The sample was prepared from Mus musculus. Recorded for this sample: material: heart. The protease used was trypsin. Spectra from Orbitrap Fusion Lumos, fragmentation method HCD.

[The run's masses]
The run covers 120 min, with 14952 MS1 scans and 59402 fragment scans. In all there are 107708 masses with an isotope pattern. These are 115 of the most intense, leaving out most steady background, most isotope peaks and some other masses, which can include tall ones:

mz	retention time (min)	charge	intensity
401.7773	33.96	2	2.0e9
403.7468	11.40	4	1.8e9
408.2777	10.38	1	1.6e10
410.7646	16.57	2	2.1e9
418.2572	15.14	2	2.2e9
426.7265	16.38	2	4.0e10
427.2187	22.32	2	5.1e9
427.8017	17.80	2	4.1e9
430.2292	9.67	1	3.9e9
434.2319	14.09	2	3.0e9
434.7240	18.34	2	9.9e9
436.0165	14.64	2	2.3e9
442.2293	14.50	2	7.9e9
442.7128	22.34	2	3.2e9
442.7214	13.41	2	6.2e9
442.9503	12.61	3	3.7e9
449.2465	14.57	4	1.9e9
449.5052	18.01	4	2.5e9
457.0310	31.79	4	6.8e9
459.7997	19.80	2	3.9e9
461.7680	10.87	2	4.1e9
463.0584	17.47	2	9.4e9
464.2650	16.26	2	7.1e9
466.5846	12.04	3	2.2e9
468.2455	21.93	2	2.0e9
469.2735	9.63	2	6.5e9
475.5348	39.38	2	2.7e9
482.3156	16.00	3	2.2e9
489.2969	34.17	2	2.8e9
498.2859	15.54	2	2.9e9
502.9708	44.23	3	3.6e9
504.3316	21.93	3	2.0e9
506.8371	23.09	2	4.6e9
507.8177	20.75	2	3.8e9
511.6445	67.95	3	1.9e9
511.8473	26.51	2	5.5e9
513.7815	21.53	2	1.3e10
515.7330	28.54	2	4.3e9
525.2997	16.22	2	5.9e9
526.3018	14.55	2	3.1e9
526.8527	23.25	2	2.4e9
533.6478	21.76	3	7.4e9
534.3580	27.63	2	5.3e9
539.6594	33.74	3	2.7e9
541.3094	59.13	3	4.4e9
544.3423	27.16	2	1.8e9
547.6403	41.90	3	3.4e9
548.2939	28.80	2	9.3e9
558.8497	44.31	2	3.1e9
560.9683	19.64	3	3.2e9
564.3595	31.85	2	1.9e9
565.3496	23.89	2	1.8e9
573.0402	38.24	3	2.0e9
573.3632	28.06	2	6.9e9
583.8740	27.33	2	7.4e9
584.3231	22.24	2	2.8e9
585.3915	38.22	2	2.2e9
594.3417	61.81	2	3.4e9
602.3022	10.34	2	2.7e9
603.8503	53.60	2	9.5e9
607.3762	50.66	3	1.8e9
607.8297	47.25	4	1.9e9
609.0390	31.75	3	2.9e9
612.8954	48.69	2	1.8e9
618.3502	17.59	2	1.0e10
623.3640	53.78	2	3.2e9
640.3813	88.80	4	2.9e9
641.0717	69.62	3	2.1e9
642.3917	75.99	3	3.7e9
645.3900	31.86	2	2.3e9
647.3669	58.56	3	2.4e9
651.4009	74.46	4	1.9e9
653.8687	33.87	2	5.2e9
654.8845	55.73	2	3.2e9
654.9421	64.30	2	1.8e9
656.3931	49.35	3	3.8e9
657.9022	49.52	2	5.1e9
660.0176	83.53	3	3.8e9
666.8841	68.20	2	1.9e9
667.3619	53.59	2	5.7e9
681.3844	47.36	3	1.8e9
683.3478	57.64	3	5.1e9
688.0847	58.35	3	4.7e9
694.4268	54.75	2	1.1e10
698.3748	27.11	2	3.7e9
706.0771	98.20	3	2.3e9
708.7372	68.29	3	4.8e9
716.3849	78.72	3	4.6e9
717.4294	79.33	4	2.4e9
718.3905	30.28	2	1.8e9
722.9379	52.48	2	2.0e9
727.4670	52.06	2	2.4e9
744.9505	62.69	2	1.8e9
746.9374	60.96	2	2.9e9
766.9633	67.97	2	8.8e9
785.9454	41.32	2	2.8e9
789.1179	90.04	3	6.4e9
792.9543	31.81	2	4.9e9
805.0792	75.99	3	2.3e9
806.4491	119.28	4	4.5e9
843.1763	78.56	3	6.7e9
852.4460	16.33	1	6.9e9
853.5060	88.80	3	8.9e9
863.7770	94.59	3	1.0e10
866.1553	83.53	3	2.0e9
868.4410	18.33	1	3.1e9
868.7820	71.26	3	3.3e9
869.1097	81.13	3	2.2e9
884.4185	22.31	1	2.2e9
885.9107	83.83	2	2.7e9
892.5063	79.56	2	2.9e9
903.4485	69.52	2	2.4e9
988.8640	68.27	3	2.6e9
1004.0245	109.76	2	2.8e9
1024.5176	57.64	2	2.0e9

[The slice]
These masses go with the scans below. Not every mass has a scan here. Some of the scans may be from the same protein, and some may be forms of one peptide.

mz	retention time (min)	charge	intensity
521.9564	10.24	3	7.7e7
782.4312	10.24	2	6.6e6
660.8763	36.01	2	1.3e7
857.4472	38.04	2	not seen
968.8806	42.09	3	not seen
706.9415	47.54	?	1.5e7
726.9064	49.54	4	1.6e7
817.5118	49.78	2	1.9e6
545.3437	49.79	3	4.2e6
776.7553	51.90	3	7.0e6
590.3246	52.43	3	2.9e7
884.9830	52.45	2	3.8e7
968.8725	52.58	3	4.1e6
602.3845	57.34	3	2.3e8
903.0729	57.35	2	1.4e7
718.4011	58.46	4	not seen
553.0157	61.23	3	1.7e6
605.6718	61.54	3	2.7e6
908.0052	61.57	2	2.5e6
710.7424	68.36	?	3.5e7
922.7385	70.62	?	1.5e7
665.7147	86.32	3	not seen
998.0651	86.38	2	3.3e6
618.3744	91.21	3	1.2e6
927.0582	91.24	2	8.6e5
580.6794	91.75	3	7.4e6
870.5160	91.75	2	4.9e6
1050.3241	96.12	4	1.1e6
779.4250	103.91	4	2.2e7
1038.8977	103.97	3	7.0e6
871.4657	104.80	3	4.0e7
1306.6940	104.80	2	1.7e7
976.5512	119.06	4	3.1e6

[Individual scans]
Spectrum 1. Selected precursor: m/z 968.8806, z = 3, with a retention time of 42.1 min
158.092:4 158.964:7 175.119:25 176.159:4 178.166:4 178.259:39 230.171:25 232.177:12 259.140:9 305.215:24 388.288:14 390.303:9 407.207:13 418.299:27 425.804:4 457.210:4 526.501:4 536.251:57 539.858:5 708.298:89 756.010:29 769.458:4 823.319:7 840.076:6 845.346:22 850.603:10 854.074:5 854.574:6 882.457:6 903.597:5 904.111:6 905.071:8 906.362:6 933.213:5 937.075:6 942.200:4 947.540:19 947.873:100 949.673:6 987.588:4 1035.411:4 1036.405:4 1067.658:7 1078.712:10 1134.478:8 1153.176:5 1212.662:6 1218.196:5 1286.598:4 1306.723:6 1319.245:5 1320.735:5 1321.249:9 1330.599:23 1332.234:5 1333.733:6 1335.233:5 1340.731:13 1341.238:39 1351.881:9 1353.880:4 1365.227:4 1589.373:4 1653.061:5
Ion assignments: y_1-NH3 = 158.092, y_1 = 175.119, y_2-NH3 = 259.140, intact tag = 305.215, a_1 = 390.303, y_3 = 407.207, b_1 = 418.299, b_2++ = 425.804, y_4 = 536.251, b_4++ = 539.858, y_6 = 708.298, b_5++ = 756.010, y_7 = 823.319, b_2 = 850.603, b_7++ = 854.074, b_7++ isotope = 854.574, b_8++ = 903.597, y_8-CH4SO = 906.362, p-CH4SO+++ = 947.540, b_3 = 949.673, y_9-CH4SO = 1035.411, y_9-CH4SO isotope = 1036.405, b_4 = 1078.712, y_10-CH4SO = 1134.478, b_15-NH3++ = 1306.723, y_12-CH4SO = 1330.599
Putative IDs:
1. (tmtpro)-IK(tmtpro)VEK(tmtpro)PVVEM(ox)DGDEMTR (prob. 90%)

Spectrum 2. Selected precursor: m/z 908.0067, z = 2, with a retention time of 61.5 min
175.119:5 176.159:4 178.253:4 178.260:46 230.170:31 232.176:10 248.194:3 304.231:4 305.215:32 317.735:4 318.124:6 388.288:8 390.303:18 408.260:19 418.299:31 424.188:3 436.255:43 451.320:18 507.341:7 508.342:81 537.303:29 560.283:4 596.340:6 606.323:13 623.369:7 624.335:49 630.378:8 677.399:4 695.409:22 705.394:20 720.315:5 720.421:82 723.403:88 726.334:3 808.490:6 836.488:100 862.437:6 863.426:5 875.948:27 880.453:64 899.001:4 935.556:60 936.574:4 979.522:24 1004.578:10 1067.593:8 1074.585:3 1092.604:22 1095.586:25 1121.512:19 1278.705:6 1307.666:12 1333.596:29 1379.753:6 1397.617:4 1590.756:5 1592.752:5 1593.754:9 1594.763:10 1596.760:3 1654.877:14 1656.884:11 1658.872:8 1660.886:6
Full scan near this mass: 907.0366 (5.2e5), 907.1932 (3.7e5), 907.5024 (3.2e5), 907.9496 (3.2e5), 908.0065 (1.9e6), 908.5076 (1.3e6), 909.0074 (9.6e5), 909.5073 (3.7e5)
Ion assignments: intact tag = 305.215, a_1 = 408.260, b_1 = 436.255, y_1 = 451.320, y_2 = 508.342, b_2 = 537.303, y_8++ = 596.340, b_3-H2O = 606.323, y_3 = 623.369, b_3 = 624.335, a_4 = 695.409, b_4-H2O = 705.394, y_4 = 720.421, b_4 = 723.403, a_5 = 808.490, b_5 = 836.488, y_5-H2O = 862.437, y_5-NH3 = 863.426, y_5 = 880.453, p-H2O++ = 899.001, b_6 = 935.556, y_6 = 979.522, a_7 = 1067.593, y_7-H2O = 1074.585, y_7 = 1092.604, b_7 = 1095.586, y_9 = 1278.705, b_9 = 1307.666, y_10 = 1379.753
Putative IDs:
1. (tmtpro)-MTSVLVC(cam)PDGK(tmtpro) (prob. 99%)

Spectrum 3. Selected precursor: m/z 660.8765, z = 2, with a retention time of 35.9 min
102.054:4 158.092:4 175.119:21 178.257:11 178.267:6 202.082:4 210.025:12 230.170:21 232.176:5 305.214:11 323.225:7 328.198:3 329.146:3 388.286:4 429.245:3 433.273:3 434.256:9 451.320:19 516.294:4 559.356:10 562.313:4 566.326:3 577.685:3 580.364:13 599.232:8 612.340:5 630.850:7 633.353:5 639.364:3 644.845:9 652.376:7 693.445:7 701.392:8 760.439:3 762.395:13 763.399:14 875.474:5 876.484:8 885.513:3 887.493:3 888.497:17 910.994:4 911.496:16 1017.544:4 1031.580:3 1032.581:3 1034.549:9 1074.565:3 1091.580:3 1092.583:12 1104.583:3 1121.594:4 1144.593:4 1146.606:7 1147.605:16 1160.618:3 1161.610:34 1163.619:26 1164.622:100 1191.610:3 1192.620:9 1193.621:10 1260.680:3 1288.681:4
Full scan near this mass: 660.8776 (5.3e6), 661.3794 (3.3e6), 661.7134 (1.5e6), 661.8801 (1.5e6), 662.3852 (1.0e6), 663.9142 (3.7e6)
Ion assignments: imm. E = 102.054, y_1-NH3 = 158.092, y_1 = 175.119, intact tag = 305.214, y_3-NH3 = 328.198, y_4-NH3 = 429.245, b_1 = 434.256, y_5 = 559.356, b_2 = 562.313, b_3 = 633.353, b_4 = 762.395, b_5 = 875.474, y_8 = 887.493
Putative IDs:
1. (tmtpro)-EQAELTGLR (prob. 90%)

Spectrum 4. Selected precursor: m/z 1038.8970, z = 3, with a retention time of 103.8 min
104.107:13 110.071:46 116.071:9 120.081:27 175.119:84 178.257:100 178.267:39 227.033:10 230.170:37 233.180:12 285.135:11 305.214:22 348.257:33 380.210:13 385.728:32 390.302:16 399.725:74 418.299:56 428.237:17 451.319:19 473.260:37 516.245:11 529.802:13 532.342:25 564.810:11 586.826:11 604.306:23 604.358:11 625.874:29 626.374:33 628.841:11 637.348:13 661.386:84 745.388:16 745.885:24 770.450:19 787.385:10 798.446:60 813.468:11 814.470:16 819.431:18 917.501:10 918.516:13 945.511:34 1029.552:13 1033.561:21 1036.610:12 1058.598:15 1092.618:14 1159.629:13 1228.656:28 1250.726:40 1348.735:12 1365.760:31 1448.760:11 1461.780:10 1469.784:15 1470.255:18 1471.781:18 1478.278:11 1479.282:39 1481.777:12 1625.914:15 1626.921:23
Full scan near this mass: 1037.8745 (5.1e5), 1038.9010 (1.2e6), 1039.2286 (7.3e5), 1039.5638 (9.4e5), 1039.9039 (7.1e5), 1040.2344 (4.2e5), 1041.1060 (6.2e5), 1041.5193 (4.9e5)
Ion assignments: imm. H = 110.071, imm. F = 120.081, y_1 = 175.119, internal HF = 285.135, intact tag = 305.214, a_1 = 390.302, b_4++ = 399.725, b_1 = 418.299, b_5++ = 473.260, b_6++ = 529.802, b_2 = 532.342, b_7++ = 586.826, y_5 = 604.306, y_8++ = 625.874, y_8++ isotope = 626.374, b_8-NH3++ = 628.841, b_8++ = 637.348, b_3 = 661.386, b_10++ = 745.388, b_10++ isotope = 745.885, a_4 = 770.450, b_4 = 798.446, y_11++ = 813.468, b_5 = 945.511, y_6 = 1036.610, b_6 = 1058.598, y_9-NH3 = 1348.735, y_9 = 1365.760, b_20-H2O++ = 1461.780, y_11 = 1625.914, y_11 isotope = 1626.921
Putative IDs:
1. (tmtpro)-LNEHFLNTTDFLDTIK(tmtpro)SNLDR (prob. 99%)

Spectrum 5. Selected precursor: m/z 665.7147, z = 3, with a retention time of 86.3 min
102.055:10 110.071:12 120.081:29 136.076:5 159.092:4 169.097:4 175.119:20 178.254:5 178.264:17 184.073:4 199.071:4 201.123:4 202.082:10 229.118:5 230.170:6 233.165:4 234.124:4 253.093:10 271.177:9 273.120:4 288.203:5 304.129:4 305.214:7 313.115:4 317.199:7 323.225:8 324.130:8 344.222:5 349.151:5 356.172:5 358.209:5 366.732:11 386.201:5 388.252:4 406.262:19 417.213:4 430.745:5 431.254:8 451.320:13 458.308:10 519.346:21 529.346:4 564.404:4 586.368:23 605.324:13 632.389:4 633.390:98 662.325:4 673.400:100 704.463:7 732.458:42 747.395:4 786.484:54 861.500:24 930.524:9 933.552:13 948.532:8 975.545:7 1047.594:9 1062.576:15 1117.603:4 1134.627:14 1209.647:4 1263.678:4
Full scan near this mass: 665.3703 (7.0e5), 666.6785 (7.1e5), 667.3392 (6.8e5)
Ion assignments: imm. E = 102.055, imm. F = 120.081, y_1 = 175.119, internal SN-H2O = 184.073, internal IS = 201.123, internal SN = 202.082, internal VE = 229.118, y_2-NH3 = 271.177, internal SGAG = 273.120, y_2 = 288.203, intact tag = 305.214, internal SNF = 349.151, b_1 = 406.262, y_4 = 458.308, b_2 = 519.346, y_5 = 529.346, y_6 = 586.368, b_3 = 633.390, y_7 = 673.400, a_4 = 704.463, b_4 = 732.458, y_8 = 786.484, b_5 = 861.500, b_6-H2O = 930.524, y_9 = 933.552, b_6 = 948.532, y_10 = 1047.594, b_7 = 1062.576, y_11-NH3 = 1117.603, y_11 = 1134.627, b_8 = 1209.647, y_12 = 1263.678
Putative IDs:
1. (tmtpro)-TLNVESNFISGAGILR (prob. 99%)

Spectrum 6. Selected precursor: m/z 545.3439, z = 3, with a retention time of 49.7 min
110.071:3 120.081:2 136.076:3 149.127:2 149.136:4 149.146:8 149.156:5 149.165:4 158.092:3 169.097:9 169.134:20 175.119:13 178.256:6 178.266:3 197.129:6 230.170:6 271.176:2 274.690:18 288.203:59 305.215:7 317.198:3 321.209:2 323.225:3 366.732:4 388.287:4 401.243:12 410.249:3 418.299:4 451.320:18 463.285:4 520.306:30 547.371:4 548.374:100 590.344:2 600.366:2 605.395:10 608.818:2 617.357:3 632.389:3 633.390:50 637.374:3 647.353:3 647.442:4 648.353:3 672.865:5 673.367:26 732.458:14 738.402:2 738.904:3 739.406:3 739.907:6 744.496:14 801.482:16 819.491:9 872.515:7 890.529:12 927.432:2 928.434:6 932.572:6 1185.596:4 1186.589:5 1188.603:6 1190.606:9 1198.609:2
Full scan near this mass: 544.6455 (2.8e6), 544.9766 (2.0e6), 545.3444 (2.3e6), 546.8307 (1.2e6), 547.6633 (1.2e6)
Ion assignments: internal AP = 169.097, internal PV-CO = 169.134, internal PV = 197.129, y_2++ = 274.690, intact tag = 305.215, y_1 = 451.320, b_2 = 463.285, b_3 = 520.306, y_2 = 548.374, a_4 = 605.395, b_4 = 633.390, y_3 = 647.442, b_5 = 732.458, y_4 = 744.496, b_6-H2O = 801.482, b_6 = 819.491, b_7-H2O = 872.515, b_7 = 890.529
Putative IDs:
1. (tmtpro)-GTGIVSAPVPK(tmtpro) (prob. 99%)

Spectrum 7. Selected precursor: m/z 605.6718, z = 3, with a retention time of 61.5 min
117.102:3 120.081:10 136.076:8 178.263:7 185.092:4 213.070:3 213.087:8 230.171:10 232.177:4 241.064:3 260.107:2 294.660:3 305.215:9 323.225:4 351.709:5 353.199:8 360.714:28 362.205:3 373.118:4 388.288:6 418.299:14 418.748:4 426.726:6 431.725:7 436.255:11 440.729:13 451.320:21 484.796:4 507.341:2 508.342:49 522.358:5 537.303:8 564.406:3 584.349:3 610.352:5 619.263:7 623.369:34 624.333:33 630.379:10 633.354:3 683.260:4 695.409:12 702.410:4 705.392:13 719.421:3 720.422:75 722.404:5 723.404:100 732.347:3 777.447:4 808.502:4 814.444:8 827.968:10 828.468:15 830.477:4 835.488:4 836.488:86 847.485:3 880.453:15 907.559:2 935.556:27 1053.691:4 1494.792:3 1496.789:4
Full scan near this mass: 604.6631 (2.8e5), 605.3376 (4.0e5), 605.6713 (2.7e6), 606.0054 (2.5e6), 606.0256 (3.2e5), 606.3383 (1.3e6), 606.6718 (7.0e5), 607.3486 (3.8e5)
The same neutral mass as scan 2, at another charge and at about the same time. The peaks in common include that scan's b_4, b_5, b_6, y_1, y_2, y_3, y_4 and y_5.
Ion assignments: internal PD-CO = 185.092, internal PD = 213.087, internal VC(cam) = 260.107, intact tag = 305.215, y_4-H2O++ = 351.709, y_4++ = 360.714, internal C(cam)PD = 373.118, y_5-H2O++ = 431.725, b_1 = 436.255, y_5++ = 440.729, y_1 = 451.320, y_2 = 508.342, b_2 = 537.303, y_3 = 623.369, b_3 = 624.333, a_4 = 695.409, y_4-H2O = 702.410, b_4-H2O = 705.392, y_4 = 720.422, b_4 = 723.404, b_5 = 836.488, y_5 = 880.453, a_6 = 907.559, b_6 = 935.556
Putative IDs:
1. (tmtpro)-MTSVLVC(cam)PDGK(tmtpro) (prob. 99%)

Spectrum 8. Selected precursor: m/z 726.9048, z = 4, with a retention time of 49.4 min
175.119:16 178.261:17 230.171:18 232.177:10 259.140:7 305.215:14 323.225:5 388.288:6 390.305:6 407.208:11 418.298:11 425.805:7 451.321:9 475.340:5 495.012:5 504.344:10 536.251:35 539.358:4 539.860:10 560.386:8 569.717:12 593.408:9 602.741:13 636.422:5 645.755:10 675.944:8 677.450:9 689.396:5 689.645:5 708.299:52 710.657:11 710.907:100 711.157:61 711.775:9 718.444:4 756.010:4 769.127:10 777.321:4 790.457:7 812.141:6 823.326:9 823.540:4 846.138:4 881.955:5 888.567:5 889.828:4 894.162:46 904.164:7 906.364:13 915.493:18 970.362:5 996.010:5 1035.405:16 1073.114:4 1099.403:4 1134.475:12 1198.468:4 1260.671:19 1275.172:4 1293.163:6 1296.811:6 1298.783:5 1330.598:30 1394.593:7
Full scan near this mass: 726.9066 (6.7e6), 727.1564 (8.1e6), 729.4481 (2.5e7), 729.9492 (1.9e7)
The same neutral mass as scan 1, in a different charge state, but 7 min later. Shared peaks include that scan's b_2++, b_4++, b_5++, y_1, y_3, y_4, y_6 and y_7.
Ion assignments: y_1 = 175.119, y_2-NH3 = 259.140, intact tag = 305.215, a_1 = 390.305, y_3 = 407.208, b_1 = 418.298, b_2++ = 425.805, b_3++ = 475.340, b_5+++ = 504.344, y_4 = 536.251, b_4++ = 539.860, b_7+++ = 569.717, b_8+++ = 602.741, b_9+++ = 645.755, y_6 = 708.299, p-CH4SO++++ = 710.907, p-CH4SO++++ isotope = 711.157, b_5++ = 756.010, b_13+++ = 790.457, y_7 = 823.326, y_8-CH4SO = 906.364, y_8 = 970.362, y_9-CH4SO = 1035.405, y_9 = 1099.403, y_10-CH4SO = 1134.475, y_10 = 1198.468, y_12-CH4SO = 1330.598, y_12 = 1394.593
Putative IDs:
1. (tmtpro)-IK(tmtpro)VEK(tmtpro)PVVEM(ox)DGDEMTR (prob. 99%)

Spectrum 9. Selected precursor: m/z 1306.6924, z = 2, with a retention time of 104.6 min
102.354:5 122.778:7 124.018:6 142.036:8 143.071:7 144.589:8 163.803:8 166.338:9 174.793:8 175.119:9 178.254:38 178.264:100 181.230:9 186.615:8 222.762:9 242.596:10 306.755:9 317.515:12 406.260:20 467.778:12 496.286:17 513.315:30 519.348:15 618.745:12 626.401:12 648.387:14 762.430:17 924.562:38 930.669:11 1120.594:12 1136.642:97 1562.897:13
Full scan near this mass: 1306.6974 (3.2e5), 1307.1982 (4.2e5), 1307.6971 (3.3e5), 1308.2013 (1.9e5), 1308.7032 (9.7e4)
Ion assignments: y_1 = 175.119, b_1 = 406.260, y_5-NH3 = 496.286, y_5 = 513.315, b_2 = 519.348, y_6 = 626.401, b_3 = 648.387, b_4 = 762.430, y_9 = 924.562, y_11 = 1136.642
Putative IDs:
1. (tmtpro)-TLENELDELDPDNALLPAGLR (prob. 90%)

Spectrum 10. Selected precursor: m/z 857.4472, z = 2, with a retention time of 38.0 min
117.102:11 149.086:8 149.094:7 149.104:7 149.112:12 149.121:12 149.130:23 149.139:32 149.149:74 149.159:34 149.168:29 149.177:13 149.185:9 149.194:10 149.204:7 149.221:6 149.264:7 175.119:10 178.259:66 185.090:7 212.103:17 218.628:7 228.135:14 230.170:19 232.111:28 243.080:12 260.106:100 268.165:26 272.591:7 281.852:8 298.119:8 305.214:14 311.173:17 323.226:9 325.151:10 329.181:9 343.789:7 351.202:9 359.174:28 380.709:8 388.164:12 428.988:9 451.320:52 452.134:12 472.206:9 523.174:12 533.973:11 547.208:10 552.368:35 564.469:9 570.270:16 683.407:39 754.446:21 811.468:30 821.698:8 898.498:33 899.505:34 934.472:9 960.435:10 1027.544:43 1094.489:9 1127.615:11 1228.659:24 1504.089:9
Ion assignments: a_2 = 232.111, b_2 = 260.106, intact tag = 305.214, internal VQT-H2O = 311.173, internal VQT = 329.181, b_3 = 359.174, internal C(cam)VQ = 388.164, y_1 = 451.320, y_2 = 552.368, b_5-H2O = 570.270, y_3 = 683.407, y_4 = 754.446, y_5 = 811.468, y_6 = 898.498, y_6 isotope = 899.505, y_7 = 1027.544
Putative IDs:
1. VC(cam)VQTVESGAMTK(tmtpro) (prob. 99%)

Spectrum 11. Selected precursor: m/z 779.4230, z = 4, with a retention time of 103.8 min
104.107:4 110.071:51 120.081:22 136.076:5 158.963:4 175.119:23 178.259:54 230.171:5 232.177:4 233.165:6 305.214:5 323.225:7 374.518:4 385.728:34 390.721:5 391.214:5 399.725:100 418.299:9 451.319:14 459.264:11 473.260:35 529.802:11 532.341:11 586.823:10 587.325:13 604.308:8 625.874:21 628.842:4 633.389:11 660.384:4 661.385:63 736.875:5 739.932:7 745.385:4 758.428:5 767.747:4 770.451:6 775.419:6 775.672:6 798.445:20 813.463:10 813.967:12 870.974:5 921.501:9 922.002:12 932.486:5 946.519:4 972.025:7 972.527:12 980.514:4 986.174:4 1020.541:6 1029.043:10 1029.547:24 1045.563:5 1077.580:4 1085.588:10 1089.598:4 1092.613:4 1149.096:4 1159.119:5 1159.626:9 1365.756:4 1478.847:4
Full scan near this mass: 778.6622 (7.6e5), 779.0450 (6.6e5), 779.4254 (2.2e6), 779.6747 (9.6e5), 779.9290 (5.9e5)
Same neutral mass as scan 4, at another charge and at about the same time. Recurring here: that scan's b_6++, b_7++, b_10++, y_1, y_5, y_8++, y_9 and y_11++.
Ion assignments: imm. H = 110.071, imm. F = 120.081, y_1 = 175.119, intact tag = 305.214, b_4-H2O++ = 390.721, b_4-NH3++ = 391.214, b_4++ = 399.725, b_1 = 418.299, b_5++ = 473.260, b_6++ = 529.802, b_2 = 532.341, b_7++ = 586.823, b_7++ isotope = 587.325, y_5 = 604.308, y_8++ = 625.874, a_3 = 633.389, b_3 = 661.385, b_10-NH3++ = 736.875, y_10++ = 739.932, b_10++ = 745.385, a_4 = 770.451, b_4 = 798.445, y_11++ = 813.463, y_11++ isotope = 813.967, y_12++ = 870.974, y_13++ = 921.501, y_13++ isotope = 922.002, y_14++ = 972.025, y_14++ isotope = 972.527, y_15-NH3++ = 1020.541, y_15++ = 1029.043, y_15++ isotope = 1029.547, y_16++ = 1085.588, y_17++ = 1159.119, y_17++ isotope = 1159.626, y_9 = 1365.756, y_10 = 1478.847
Putative IDs:
1. (tmtpro)-LNEHFLNTTDFLDTIK(tmtpro)SNLDR (prob. 99%)

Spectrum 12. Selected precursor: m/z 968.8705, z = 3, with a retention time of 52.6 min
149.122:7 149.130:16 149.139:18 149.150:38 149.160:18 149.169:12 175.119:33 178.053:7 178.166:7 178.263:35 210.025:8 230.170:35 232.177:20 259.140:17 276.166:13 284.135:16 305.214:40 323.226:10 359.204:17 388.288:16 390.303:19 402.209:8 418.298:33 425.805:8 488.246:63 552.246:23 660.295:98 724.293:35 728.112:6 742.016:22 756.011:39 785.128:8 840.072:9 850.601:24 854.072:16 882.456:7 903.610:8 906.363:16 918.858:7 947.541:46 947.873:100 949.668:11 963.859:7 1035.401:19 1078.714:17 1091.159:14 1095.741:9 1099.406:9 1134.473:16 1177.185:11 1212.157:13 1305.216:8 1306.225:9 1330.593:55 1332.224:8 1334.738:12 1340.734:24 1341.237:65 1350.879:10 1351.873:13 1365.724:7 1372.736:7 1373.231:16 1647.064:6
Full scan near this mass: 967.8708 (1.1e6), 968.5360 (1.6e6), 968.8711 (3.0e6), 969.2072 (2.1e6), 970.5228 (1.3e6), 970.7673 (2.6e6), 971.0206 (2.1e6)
The same neutral mass as scan 8, at another charge, but 3 min later. A modification may sit on another residue here, which would move the fragments between the two sites. The peaks in common include scan 8's b_1, b_2++, b_5++, y_1 and y_9.
Ion assignments: y_1 = 175.119, y_2-NH3 = 259.140, y_2 = 276.166, intact tag = 305.214, y_3-CH4SO = 359.204, a_1 = 390.303, b_1 = 418.298, b_2++ = 425.805, y_4-CH4SO = 488.246, y_4 = 552.246, y_6-CH4SO = 660.295, y_6 = 724.293, b_5++ = 756.011, b_2 = 850.601, b_7++ = 854.072, b_8++ = 903.610, y_8-CH4SO = 906.363, p-CH4SO+++ = 947.541, p-CH4SO+++ isotope = 947.873, b_3 = 949.668, y_9-CH4SO = 1035.401, b_4 = 1078.714, b_11++ = 1091.159, y_9 = 1099.406, y_10-CH4SO = 1134.473, b_13++ = 1177.185, b_15-H2O++ = 1306.225, y_12-CH4SO = 1330.593
Putative IDs:
1. (tmtpro)-IK(tmtpro)VEK(tmtpro)PVVEMDGDEM(ox)TR (prob. 99%)

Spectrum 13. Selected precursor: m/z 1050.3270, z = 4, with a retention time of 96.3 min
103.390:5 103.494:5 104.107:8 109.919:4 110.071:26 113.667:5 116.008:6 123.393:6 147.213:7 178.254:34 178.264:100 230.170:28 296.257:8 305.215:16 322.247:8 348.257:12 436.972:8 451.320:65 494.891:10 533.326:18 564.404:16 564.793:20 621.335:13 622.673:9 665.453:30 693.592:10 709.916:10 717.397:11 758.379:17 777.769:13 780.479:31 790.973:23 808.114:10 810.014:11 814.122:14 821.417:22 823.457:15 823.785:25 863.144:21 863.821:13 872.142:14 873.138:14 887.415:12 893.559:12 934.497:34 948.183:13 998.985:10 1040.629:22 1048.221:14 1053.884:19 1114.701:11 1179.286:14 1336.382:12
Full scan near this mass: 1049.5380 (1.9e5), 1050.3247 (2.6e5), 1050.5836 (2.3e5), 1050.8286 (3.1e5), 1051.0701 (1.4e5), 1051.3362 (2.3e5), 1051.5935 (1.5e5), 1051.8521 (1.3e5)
Ion assignments: imm. H = 110.071, intact tag = 305.215, y_1 = 451.320, b_2 = 533.326, y_2 = 564.404, b_8++ = 564.793, b_9++ = 621.335, y_3 = 665.453, y_4 = 780.479, b_5 = 821.417, b_18+++ = 872.142, y_5 = 893.559, b_6 = 934.497, y_6 = 1040.629
Putative IDs:
1. (tmtpro)-DLAGC(cam)IHGLSNVK(tmtpro)LNEHFLNTTDFLDTIK(tmtpro) (prob. 90%)

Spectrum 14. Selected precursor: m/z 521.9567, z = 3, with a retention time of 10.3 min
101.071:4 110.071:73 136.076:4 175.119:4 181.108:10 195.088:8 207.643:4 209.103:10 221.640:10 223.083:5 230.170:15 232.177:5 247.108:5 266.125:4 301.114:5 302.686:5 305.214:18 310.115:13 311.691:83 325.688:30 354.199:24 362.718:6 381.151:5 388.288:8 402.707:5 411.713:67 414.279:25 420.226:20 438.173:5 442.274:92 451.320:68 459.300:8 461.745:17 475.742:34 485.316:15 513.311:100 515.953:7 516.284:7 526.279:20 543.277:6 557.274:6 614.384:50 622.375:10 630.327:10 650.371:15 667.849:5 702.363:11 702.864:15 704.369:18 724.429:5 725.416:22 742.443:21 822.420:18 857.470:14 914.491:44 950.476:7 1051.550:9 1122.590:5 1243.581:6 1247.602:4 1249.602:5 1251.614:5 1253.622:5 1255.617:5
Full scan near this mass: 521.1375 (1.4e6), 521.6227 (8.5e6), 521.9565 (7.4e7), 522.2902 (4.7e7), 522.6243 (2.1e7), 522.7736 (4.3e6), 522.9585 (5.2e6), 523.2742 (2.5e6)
Ion assignments: imm. Q = 101.071, imm. H = 110.071, imm. Y = 136.076, internal AH-CO = 181.108, internal HG = 195.088, internal AH = 209.103, b_1++ = 221.640, internal AHG = 266.125, internal GDQ = 301.114, intact tag = 305.214, internal HGD = 310.115, b_3++ = 325.688, b_4++ = 354.199, internal AHGD = 381.151, b_5-H2O++ = 402.707, b_5++ = 411.713, a_1 = 414.279, internal HGDQ = 438.173, b_1 = 442.274, y_1 = 451.320, b_6++ = 475.742, a_2 = 485.316, b_2 = 513.311, p-H2O+++ = 515.953, p-NH3+++ = 516.284, y_6++ = 526.279, b_7++ = 557.274, y_2 = 614.384, a_3 = 622.375, b_3 = 650.371, y_3-H2O = 724.429, y_3-NH3 = 725.416, y_3 = 742.443, b_5 = 822.420, y_4 = 857.470, y_5 = 914.491, b_6 = 950.476, y_6 = 1051.550, y_7 = 1122.590
Putative IDs:
1. (tmtpro)-HAHGDQYK(tmtpro) (prob. 99%)

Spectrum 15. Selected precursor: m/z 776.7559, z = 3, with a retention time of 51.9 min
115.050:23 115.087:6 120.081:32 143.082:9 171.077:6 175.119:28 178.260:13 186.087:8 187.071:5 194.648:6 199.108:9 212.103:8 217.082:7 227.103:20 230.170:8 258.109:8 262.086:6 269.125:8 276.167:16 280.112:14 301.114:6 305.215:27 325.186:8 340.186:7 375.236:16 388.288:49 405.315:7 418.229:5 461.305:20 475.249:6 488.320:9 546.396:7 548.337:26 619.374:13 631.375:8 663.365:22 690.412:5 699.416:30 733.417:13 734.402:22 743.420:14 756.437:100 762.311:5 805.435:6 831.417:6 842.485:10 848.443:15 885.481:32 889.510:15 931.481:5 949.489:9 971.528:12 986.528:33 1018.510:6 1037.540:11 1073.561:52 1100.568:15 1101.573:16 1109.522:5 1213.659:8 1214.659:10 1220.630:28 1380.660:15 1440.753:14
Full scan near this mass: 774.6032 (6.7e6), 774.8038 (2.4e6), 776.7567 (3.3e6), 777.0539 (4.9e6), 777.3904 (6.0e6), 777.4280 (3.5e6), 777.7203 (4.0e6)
Ion assignments: y_1 = 175.119, intact tag = 305.215, b_2 = 546.396, y_6 = 743.420, y_7 = 842.485, b_5 = 889.510, y_8 = 971.528, y_9 = 1100.568, y_9 isotope = 1101.573, y_10 = 1213.659, y_10 isotope = 1214.659
Putative IDs:
1. IK(tmtpro)NNDPELEEVNLNNIR (prob. 90%)

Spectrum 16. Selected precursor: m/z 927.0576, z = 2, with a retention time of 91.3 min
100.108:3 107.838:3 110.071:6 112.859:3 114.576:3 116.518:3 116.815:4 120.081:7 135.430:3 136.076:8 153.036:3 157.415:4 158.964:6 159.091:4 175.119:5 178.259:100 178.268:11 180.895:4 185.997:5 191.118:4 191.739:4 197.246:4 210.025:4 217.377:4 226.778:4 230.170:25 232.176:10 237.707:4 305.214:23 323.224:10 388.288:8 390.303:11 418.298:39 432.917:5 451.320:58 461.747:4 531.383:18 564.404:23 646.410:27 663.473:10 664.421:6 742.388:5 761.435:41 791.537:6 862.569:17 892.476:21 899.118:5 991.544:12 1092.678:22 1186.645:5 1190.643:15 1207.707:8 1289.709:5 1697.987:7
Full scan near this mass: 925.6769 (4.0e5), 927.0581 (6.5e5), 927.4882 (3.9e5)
Ion assignments: intact tag = 305.214, a_1 = 390.303, b_1 = 418.298, y_1 = 451.320, b_2 = 531.383, y_2 = 564.404, b_3 = 646.410, y_3 = 663.473, b_4 = 761.435, y_4 = 791.537, y_5 = 862.569, b_5 = 892.476, b_6 = 991.544, y_7 = 1092.678, b_8 = 1190.643, y_8 = 1207.707, b_9 = 1289.709
Putative IDs:
1. (tmtpro)-LIDDMVAQVLK(tmtpro) (prob. 99%)

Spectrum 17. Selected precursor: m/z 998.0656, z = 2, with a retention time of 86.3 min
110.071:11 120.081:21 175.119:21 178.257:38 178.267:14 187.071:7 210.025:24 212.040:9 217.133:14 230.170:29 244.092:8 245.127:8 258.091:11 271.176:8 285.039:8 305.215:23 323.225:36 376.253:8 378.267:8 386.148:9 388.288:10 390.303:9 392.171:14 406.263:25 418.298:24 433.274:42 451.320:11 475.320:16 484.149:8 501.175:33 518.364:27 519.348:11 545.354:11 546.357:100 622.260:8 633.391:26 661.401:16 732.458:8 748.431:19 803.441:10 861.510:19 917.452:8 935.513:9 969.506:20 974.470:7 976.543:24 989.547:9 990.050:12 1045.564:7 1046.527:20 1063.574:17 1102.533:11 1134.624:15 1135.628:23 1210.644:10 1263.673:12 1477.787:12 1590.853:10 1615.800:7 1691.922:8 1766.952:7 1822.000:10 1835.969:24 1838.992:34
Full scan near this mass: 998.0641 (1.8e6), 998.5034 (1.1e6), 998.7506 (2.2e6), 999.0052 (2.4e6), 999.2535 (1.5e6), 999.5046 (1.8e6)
The same neutral mass as scan 5, in a different charge state and at about the same time. Shared peaks include scan 5's b_1, b_2, b_3, b_4, b_5, y_1, y_11 and y_12.
Ion assignments: imm. F = 120.081, y_1 = 175.119, y_2-NH3 = 271.176, intact tag = 305.215, a_1 = 378.267, b_1 = 406.263, b_2 = 519.348, b_3 = 633.391, b_4 = 732.458, b_5 = 861.510, p-NH3++ = 989.547, p-NH3++ isotope = 990.050, y_11 = 1134.624, y_12 = 1263.673
Putative IDs:
1. (tmtpro)-TLNVESNFISGAGILR (prob. 90%)

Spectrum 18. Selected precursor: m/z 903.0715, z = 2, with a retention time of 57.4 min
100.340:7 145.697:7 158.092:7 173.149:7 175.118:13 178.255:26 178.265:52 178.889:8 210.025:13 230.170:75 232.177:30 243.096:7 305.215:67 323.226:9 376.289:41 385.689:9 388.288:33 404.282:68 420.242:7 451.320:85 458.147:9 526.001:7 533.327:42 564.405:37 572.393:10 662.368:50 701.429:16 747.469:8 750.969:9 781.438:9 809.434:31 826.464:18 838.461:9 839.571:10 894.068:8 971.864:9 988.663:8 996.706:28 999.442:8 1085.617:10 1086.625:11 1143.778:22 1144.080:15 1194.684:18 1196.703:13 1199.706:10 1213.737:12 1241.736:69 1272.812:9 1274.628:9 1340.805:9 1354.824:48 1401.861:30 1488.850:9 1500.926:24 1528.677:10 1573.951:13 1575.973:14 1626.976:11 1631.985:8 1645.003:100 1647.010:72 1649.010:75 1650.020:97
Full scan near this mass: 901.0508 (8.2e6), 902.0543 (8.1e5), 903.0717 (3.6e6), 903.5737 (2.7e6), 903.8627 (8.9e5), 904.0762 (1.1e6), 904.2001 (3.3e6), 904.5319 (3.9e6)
Ion assignments: intact tag = 305.215, a_1 = 376.289, b_1 = 404.282, y_1 = 451.320, b_2 = 533.327, y_2 = 564.405, y_4++ = 572.393, b_3 = 662.368, y_6++ = 701.429, a_4 = 781.438, b_4 = 809.434, internal EEFK(tmtpro) = 838.461, p-H2O++ = 894.068, y_3 = 996.706, y_4 = 1143.778, a_5 = 1213.737, b_5 = 1241.736, y_5 = 1272.812, b_6 = 1354.824, y_6 = 1401.861
Putative IDs:
1. (tmtpro)-VEEFK(tmtpro)LK(tmtpro) (prob. 99%)

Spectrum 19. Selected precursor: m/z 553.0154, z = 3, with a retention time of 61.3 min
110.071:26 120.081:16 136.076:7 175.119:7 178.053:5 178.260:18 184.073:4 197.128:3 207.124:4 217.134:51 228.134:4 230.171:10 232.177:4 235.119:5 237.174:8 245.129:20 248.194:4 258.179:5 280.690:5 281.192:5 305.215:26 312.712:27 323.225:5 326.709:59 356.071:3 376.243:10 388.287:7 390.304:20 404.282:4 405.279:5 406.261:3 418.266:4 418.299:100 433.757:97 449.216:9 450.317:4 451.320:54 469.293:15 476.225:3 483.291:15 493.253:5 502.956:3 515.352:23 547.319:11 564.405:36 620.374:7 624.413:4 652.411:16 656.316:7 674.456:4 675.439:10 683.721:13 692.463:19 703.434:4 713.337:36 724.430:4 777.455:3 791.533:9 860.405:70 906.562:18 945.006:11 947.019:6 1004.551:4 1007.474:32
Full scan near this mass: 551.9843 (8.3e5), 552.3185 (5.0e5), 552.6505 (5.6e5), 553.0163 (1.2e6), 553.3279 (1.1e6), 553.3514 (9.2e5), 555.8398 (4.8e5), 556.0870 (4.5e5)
Ion assignments: imm. H = 110.071, internal PH-CO = 207.124, internal VQ = 228.134, internal PH = 235.119, intact tag = 305.215, b_3++ = 326.709, b_4++ = 376.243, a_1 = 390.304, b_1 = 418.299, b_5++ = 433.757, internal PHVD = 449.216, y_1 = 451.320, b_6++ = 483.291, b_2 = 515.352, b_7++ = 547.319, y_2 = 564.405, y_8++ = 620.374, a_3 = 624.413, b_3 = 652.411, y_3-H2O = 674.456, y_3-NH3 = 675.439, y_3 = 692.463, y_4 = 791.533, y_5 = 906.562
Putative IDs:
1. (tmtpro)-LPHVDVQLK(tmtpro) (prob. 99%)

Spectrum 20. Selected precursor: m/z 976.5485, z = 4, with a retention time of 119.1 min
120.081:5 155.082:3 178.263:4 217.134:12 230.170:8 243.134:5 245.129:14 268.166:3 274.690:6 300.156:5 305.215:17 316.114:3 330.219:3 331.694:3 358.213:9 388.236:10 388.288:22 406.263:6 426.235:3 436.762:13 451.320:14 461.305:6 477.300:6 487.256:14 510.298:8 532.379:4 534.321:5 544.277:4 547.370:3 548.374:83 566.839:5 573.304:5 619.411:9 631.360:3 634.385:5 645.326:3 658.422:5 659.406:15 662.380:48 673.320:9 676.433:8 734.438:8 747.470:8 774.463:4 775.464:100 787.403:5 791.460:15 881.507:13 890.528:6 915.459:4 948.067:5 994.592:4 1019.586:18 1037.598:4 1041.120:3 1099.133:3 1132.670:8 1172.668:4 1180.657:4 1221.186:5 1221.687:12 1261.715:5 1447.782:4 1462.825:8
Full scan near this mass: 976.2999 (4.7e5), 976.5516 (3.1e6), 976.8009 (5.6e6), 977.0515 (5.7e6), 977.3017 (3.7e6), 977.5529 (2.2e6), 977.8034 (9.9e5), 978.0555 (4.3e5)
Ion assignments: imm. F = 120.081, internal PG = 155.082, internal PF-CO = 217.134, internal LE = 243.134, internal PF = 245.129, internal PGL = 268.166, y_2++ = 274.690, internal LEG = 300.156, intact tag = 305.215, internal EGE = 316.114, internal LPF = 358.213, b_1 = 406.263, internal PGLSA = 426.235, y_5-H2O++ = 436.762, y_1 = 451.320, b_2 = 477.300, internal PFLE = 487.256, y_6-H2O++ = 510.298, internal VK(tmtpro) = 532.379, b_3 = 534.321, internal PFLEG = 544.277, y_2 = 548.374, internal PGLSAF = 573.304, internal SVK(tmtpro) = 619.411, a_4 = 634.385, y_3-H2O = 658.422, y_3-NH3 = 659.406, b_4 = 662.380, internal PFLEGE = 673.320, y_3 = 676.433, internal DSVK(tmtpro) = 734.438, a_5 = 747.470, b_5 = 775.464, y_4 = 791.460, y_5 = 890.528, y_12++ = 948.067, b_7 = 1019.586, y_6 = 1037.598, y_14++ = 1041.120, b_8 = 1132.670, b_17++ = 1221.186, b_17++ isotope = 1221.687, b_9 = 1261.715, b_11 = 1447.782, y_11 = 1462.825
Putative IDs:
1. (tmtpro)-TAGQLPFLEGEIFDSVK(tmtpro)PGLSAFVDQPK(tmtpro) (prob. 99%)

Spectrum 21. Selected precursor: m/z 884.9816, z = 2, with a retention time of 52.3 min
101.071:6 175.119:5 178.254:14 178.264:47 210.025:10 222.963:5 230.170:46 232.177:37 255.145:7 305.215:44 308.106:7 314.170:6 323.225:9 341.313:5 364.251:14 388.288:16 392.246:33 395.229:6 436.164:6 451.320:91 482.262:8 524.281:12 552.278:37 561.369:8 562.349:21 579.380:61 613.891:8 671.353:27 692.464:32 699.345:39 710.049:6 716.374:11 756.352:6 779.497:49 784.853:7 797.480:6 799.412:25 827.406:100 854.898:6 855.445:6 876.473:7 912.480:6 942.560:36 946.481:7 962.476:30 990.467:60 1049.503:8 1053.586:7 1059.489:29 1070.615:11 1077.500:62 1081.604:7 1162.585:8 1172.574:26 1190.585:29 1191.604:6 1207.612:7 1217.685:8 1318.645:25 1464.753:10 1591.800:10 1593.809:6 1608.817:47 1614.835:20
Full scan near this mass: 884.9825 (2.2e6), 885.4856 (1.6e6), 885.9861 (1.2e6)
Ion assignments: imm. Q = 101.071, intact tag = 305.215, internal C(cam)F = 308.106, a_1 = 364.251, b_1 = 392.246, internal C(cam)FQ = 436.164, y_1 = 451.320, a_2 = 524.281, b_2 = 552.278, y_2-H2O = 561.369, y_2-NH3 = 562.349, y_2 = 579.380, a_3 = 671.353, y_3 = 692.464, b_3 = 699.345, y_4 = 779.497, a_4 = 799.412, b_4 = 827.406, p-NH3++ = 876.473, y_5 = 942.560, a_5 = 962.476, b_5 = 990.467, a_6 = 1049.503, y_6-NH3 = 1053.586, b_6-H2O = 1059.489, y_6 = 1070.615, b_6 = 1077.500, a_7 = 1162.585, b_7-H2O = 1172.574, b_7 = 1190.585, y_7 = 1217.685, b_8 = 1318.645
Putative IDs:
1. (tmtpro)-SC(cam)FQYSIQK(tmtpro) (prob. 99%)

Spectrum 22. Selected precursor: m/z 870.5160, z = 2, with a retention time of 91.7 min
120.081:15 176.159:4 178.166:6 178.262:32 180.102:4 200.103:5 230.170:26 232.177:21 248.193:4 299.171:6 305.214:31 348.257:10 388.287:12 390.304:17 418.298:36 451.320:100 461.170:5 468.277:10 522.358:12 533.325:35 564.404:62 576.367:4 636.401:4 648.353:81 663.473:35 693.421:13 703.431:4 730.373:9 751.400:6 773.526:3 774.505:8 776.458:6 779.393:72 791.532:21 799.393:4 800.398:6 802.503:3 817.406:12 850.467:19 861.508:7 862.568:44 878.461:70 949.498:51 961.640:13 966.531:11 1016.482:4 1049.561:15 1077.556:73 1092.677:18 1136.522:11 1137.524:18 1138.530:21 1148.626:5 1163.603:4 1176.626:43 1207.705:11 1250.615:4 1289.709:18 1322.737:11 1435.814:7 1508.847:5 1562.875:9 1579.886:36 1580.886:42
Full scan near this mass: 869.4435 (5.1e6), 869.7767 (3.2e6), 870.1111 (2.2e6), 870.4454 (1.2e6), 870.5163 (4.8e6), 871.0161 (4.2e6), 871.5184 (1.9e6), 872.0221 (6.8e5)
Compared with scan 16, the neutral mass is about 113.08 Da lighter. The peaks in common include scan 16's b_1, y_1, y_2, y_3, y_4, y_5, y_7 and y_8. Moved by the same mass: that scan's b_3 to 533.325 (b_2 here), b_4 to 648.353 (b_3 here), b_5 to 779.393 (b_4 here), b_6 to 878.461 (b_5 here), b_8 to 1077.556 (b_7 here).
Ion assignments: internal AQ = 200.103, internal VAQ = 299.171, intact tag = 305.214, a_1 = 390.304, b_1 = 418.298, y_1 = 451.320, internal DDMV = 461.170, b_2 = 533.325, y_2 = 564.404, b_3 = 648.353, y_3 = 663.473, a_4 = 751.400, y_4-H2O = 773.526, y_4-NH3 = 774.505, b_4 = 779.393, y_4 = 791.532, a_5 = 850.467, p-H2O++ = 861.508, y_5 = 862.568, b_5 = 878.461, b_6 = 949.498, y_6 = 961.640, a_7 = 1049.561, b_7 = 1077.556, y_7 = 1092.677, a_8 = 1148.626, b_8 = 1176.626, y_8 = 1207.705, b_9 = 1289.709, y_9 = 1322.737
Putative IDs:
1. (tmtpro)-IDDMVAQVLK(tmtpro) (prob. 99%)

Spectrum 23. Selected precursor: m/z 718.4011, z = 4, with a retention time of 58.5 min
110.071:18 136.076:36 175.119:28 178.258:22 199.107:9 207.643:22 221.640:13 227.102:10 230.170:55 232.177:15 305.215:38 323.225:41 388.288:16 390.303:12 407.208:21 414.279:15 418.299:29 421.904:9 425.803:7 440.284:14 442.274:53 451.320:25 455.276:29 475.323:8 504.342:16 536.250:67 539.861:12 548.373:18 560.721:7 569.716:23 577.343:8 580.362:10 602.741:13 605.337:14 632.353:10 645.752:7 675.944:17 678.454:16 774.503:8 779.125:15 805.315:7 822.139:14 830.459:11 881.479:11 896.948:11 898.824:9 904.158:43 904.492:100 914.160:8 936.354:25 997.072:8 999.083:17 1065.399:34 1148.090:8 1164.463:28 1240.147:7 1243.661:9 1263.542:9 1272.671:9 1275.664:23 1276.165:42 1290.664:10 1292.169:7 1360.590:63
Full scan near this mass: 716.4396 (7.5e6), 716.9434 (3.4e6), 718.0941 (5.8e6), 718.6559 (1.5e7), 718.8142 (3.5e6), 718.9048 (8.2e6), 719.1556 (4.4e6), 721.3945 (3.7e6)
Ion assignments: y_1 = 175.119, intact tag = 305.215, a_1 = 390.303, y_3 = 407.208, b_1 = 418.299, b_2++ = 425.803, b_5+++ = 504.342, y_4 = 536.250, b_4++ = 539.861, b_7+++ = 569.716, b_8+++ = 602.741, b_9+++ = 645.752, b_13+++ = 779.125, y_7 = 805.315, b_14+++ = 822.139, y_13++ = 896.948, y_8 = 936.354, y_9 = 1065.399, y_10 = 1164.463, y_11 = 1263.542, y_12 = 1360.590
Putative IDs:
1. (tmtpro)-IK(tmtpro)VEK(tmtpro)PVVEMD(-h2o)GDEMTR (prob. 45%)
2. (tmtpro)-IK(tmtpro)VEK(tmtpro)PVVEMDGD(-h2o)EMTR (prob. 45%)

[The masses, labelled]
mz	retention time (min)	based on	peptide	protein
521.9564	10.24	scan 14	(tmtpro)-HAHGDQYK(tmtpro)	Idh2
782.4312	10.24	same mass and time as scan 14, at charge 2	(tmtpro)-HAHGDQYK(tmtpro)	Idh2
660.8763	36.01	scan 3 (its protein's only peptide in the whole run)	(tmtpro)-EQAELTGLR	Pgam5 (rests on one peptide)
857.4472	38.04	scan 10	VC(cam)VQTVESGAMTK(tmtpro)	Idh2
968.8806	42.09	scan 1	(tmtpro)-IK(tmtpro)VEK(tmtpro)PVVEM(ox)DGDEMTR	Idh2
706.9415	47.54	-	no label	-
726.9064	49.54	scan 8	(tmtpro)-IK(tmtpro)VEK(tmtpro)PVVEM(ox)DGDEMTR	Idh2
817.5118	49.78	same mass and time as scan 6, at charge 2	(tmtpro)-GTGIVSAPVPK(tmtpro)	Rps2
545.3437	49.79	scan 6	(tmtpro)-GTGIVSAPVPK(tmtpro)	Rps2
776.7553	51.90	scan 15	IK(tmtpro)NNDPELEEVNLNNIR	Tmod1
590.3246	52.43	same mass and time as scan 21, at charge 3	(tmtpro)-SC(cam)FQYSIQK(tmtpro)	Idh2
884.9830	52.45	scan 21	(tmtpro)-SC(cam)FQYSIQK(tmtpro)	Idh2
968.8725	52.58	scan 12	(tmtpro)-IK(tmtpro)VEK(tmtpro)PVVEMDGDEM(ox)TR	Idh2
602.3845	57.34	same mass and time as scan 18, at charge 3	(tmtpro)-VEEFK(tmtpro)LK(tmtpro)	Idh2 (or a close relative)
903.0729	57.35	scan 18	(tmtpro)-VEEFK(tmtpro)LK(tmtpro)	Idh2 (or a close relative)
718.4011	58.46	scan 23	(tmtpro)-IK(tmtpro)VEK(tmtpro)PVVEMD(-h2o)GDEMTR (site uncertain)	Idh2
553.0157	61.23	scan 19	(tmtpro)-LPHVDVQLK(tmtpro)	Idh2
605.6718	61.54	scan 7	(tmtpro)-MTSVLVC(cam)PDGK(tmtpro)	Idh2
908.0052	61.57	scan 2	(tmtpro)-MTSVLVC(cam)PDGK(tmtpro)	Idh2
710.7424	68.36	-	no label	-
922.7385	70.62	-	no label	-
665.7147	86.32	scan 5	(tmtpro)-TLNVESNFISGAGILR	Tmod1
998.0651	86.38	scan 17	(tmtpro)-TLNVESNFISGAGILR	Tmod1
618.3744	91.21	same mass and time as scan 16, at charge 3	(tmtpro)-LIDDMVAQVLK(tmtpro)	Idh2
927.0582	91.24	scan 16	(tmtpro)-LIDDMVAQVLK(tmtpro)	Idh2
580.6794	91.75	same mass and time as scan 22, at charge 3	(tmtpro)-IDDMVAQVLK(tmtpro)	Idh2
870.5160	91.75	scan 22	(tmtpro)-IDDMVAQVLK(tmtpro)	Idh2
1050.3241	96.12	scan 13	(tmtpro)-DLAGC(cam)IHGLSNVK(tmtpro)LNEHFLNTTDFLDTIK(tmtpro)	Idh2
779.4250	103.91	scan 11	(tmtpro)-LNEHFLNTTDFLDTIK(tmtpro)SNLDR	Idh2
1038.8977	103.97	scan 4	(tmtpro)-LNEHFLNTTDFLDTIK(tmtpro)SNLDR	Idh2
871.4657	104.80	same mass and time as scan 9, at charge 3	(tmtpro)-TLENELDELDPDNALLPAGLR	Tmod1
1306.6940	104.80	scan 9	(tmtpro)-TLENELDELDPDNALLPAGLR	Tmod1
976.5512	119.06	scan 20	(tmtpro)-TAGQLPFLEGEIFDSVK(tmtpro)PGLSAFVDQPK(tmtpro)	Entpd5

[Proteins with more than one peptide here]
- Scans 1, 2, 4, 7, 8, 10, 11, 12, 13, 14, 16, 18, 19, 21, 22 and 23: 11 peptides of Isocitrate dehydrogenase [NADP], mitochondrial (Idh2, P54071). These scans cover residues 44-60, 72-80, 123-129, 173-180, 234-242, 289-299, 330-340 and 401-447 of its 452 residues. 1 of the peptides could also come from a close relative.
- Scans 5, 9, 15 and 17: 3 peptides of Tropomodulin-1 (Tmod1, P49813). These scans cover residues 29-49, 190-206 and 256-271 of its 359 residues.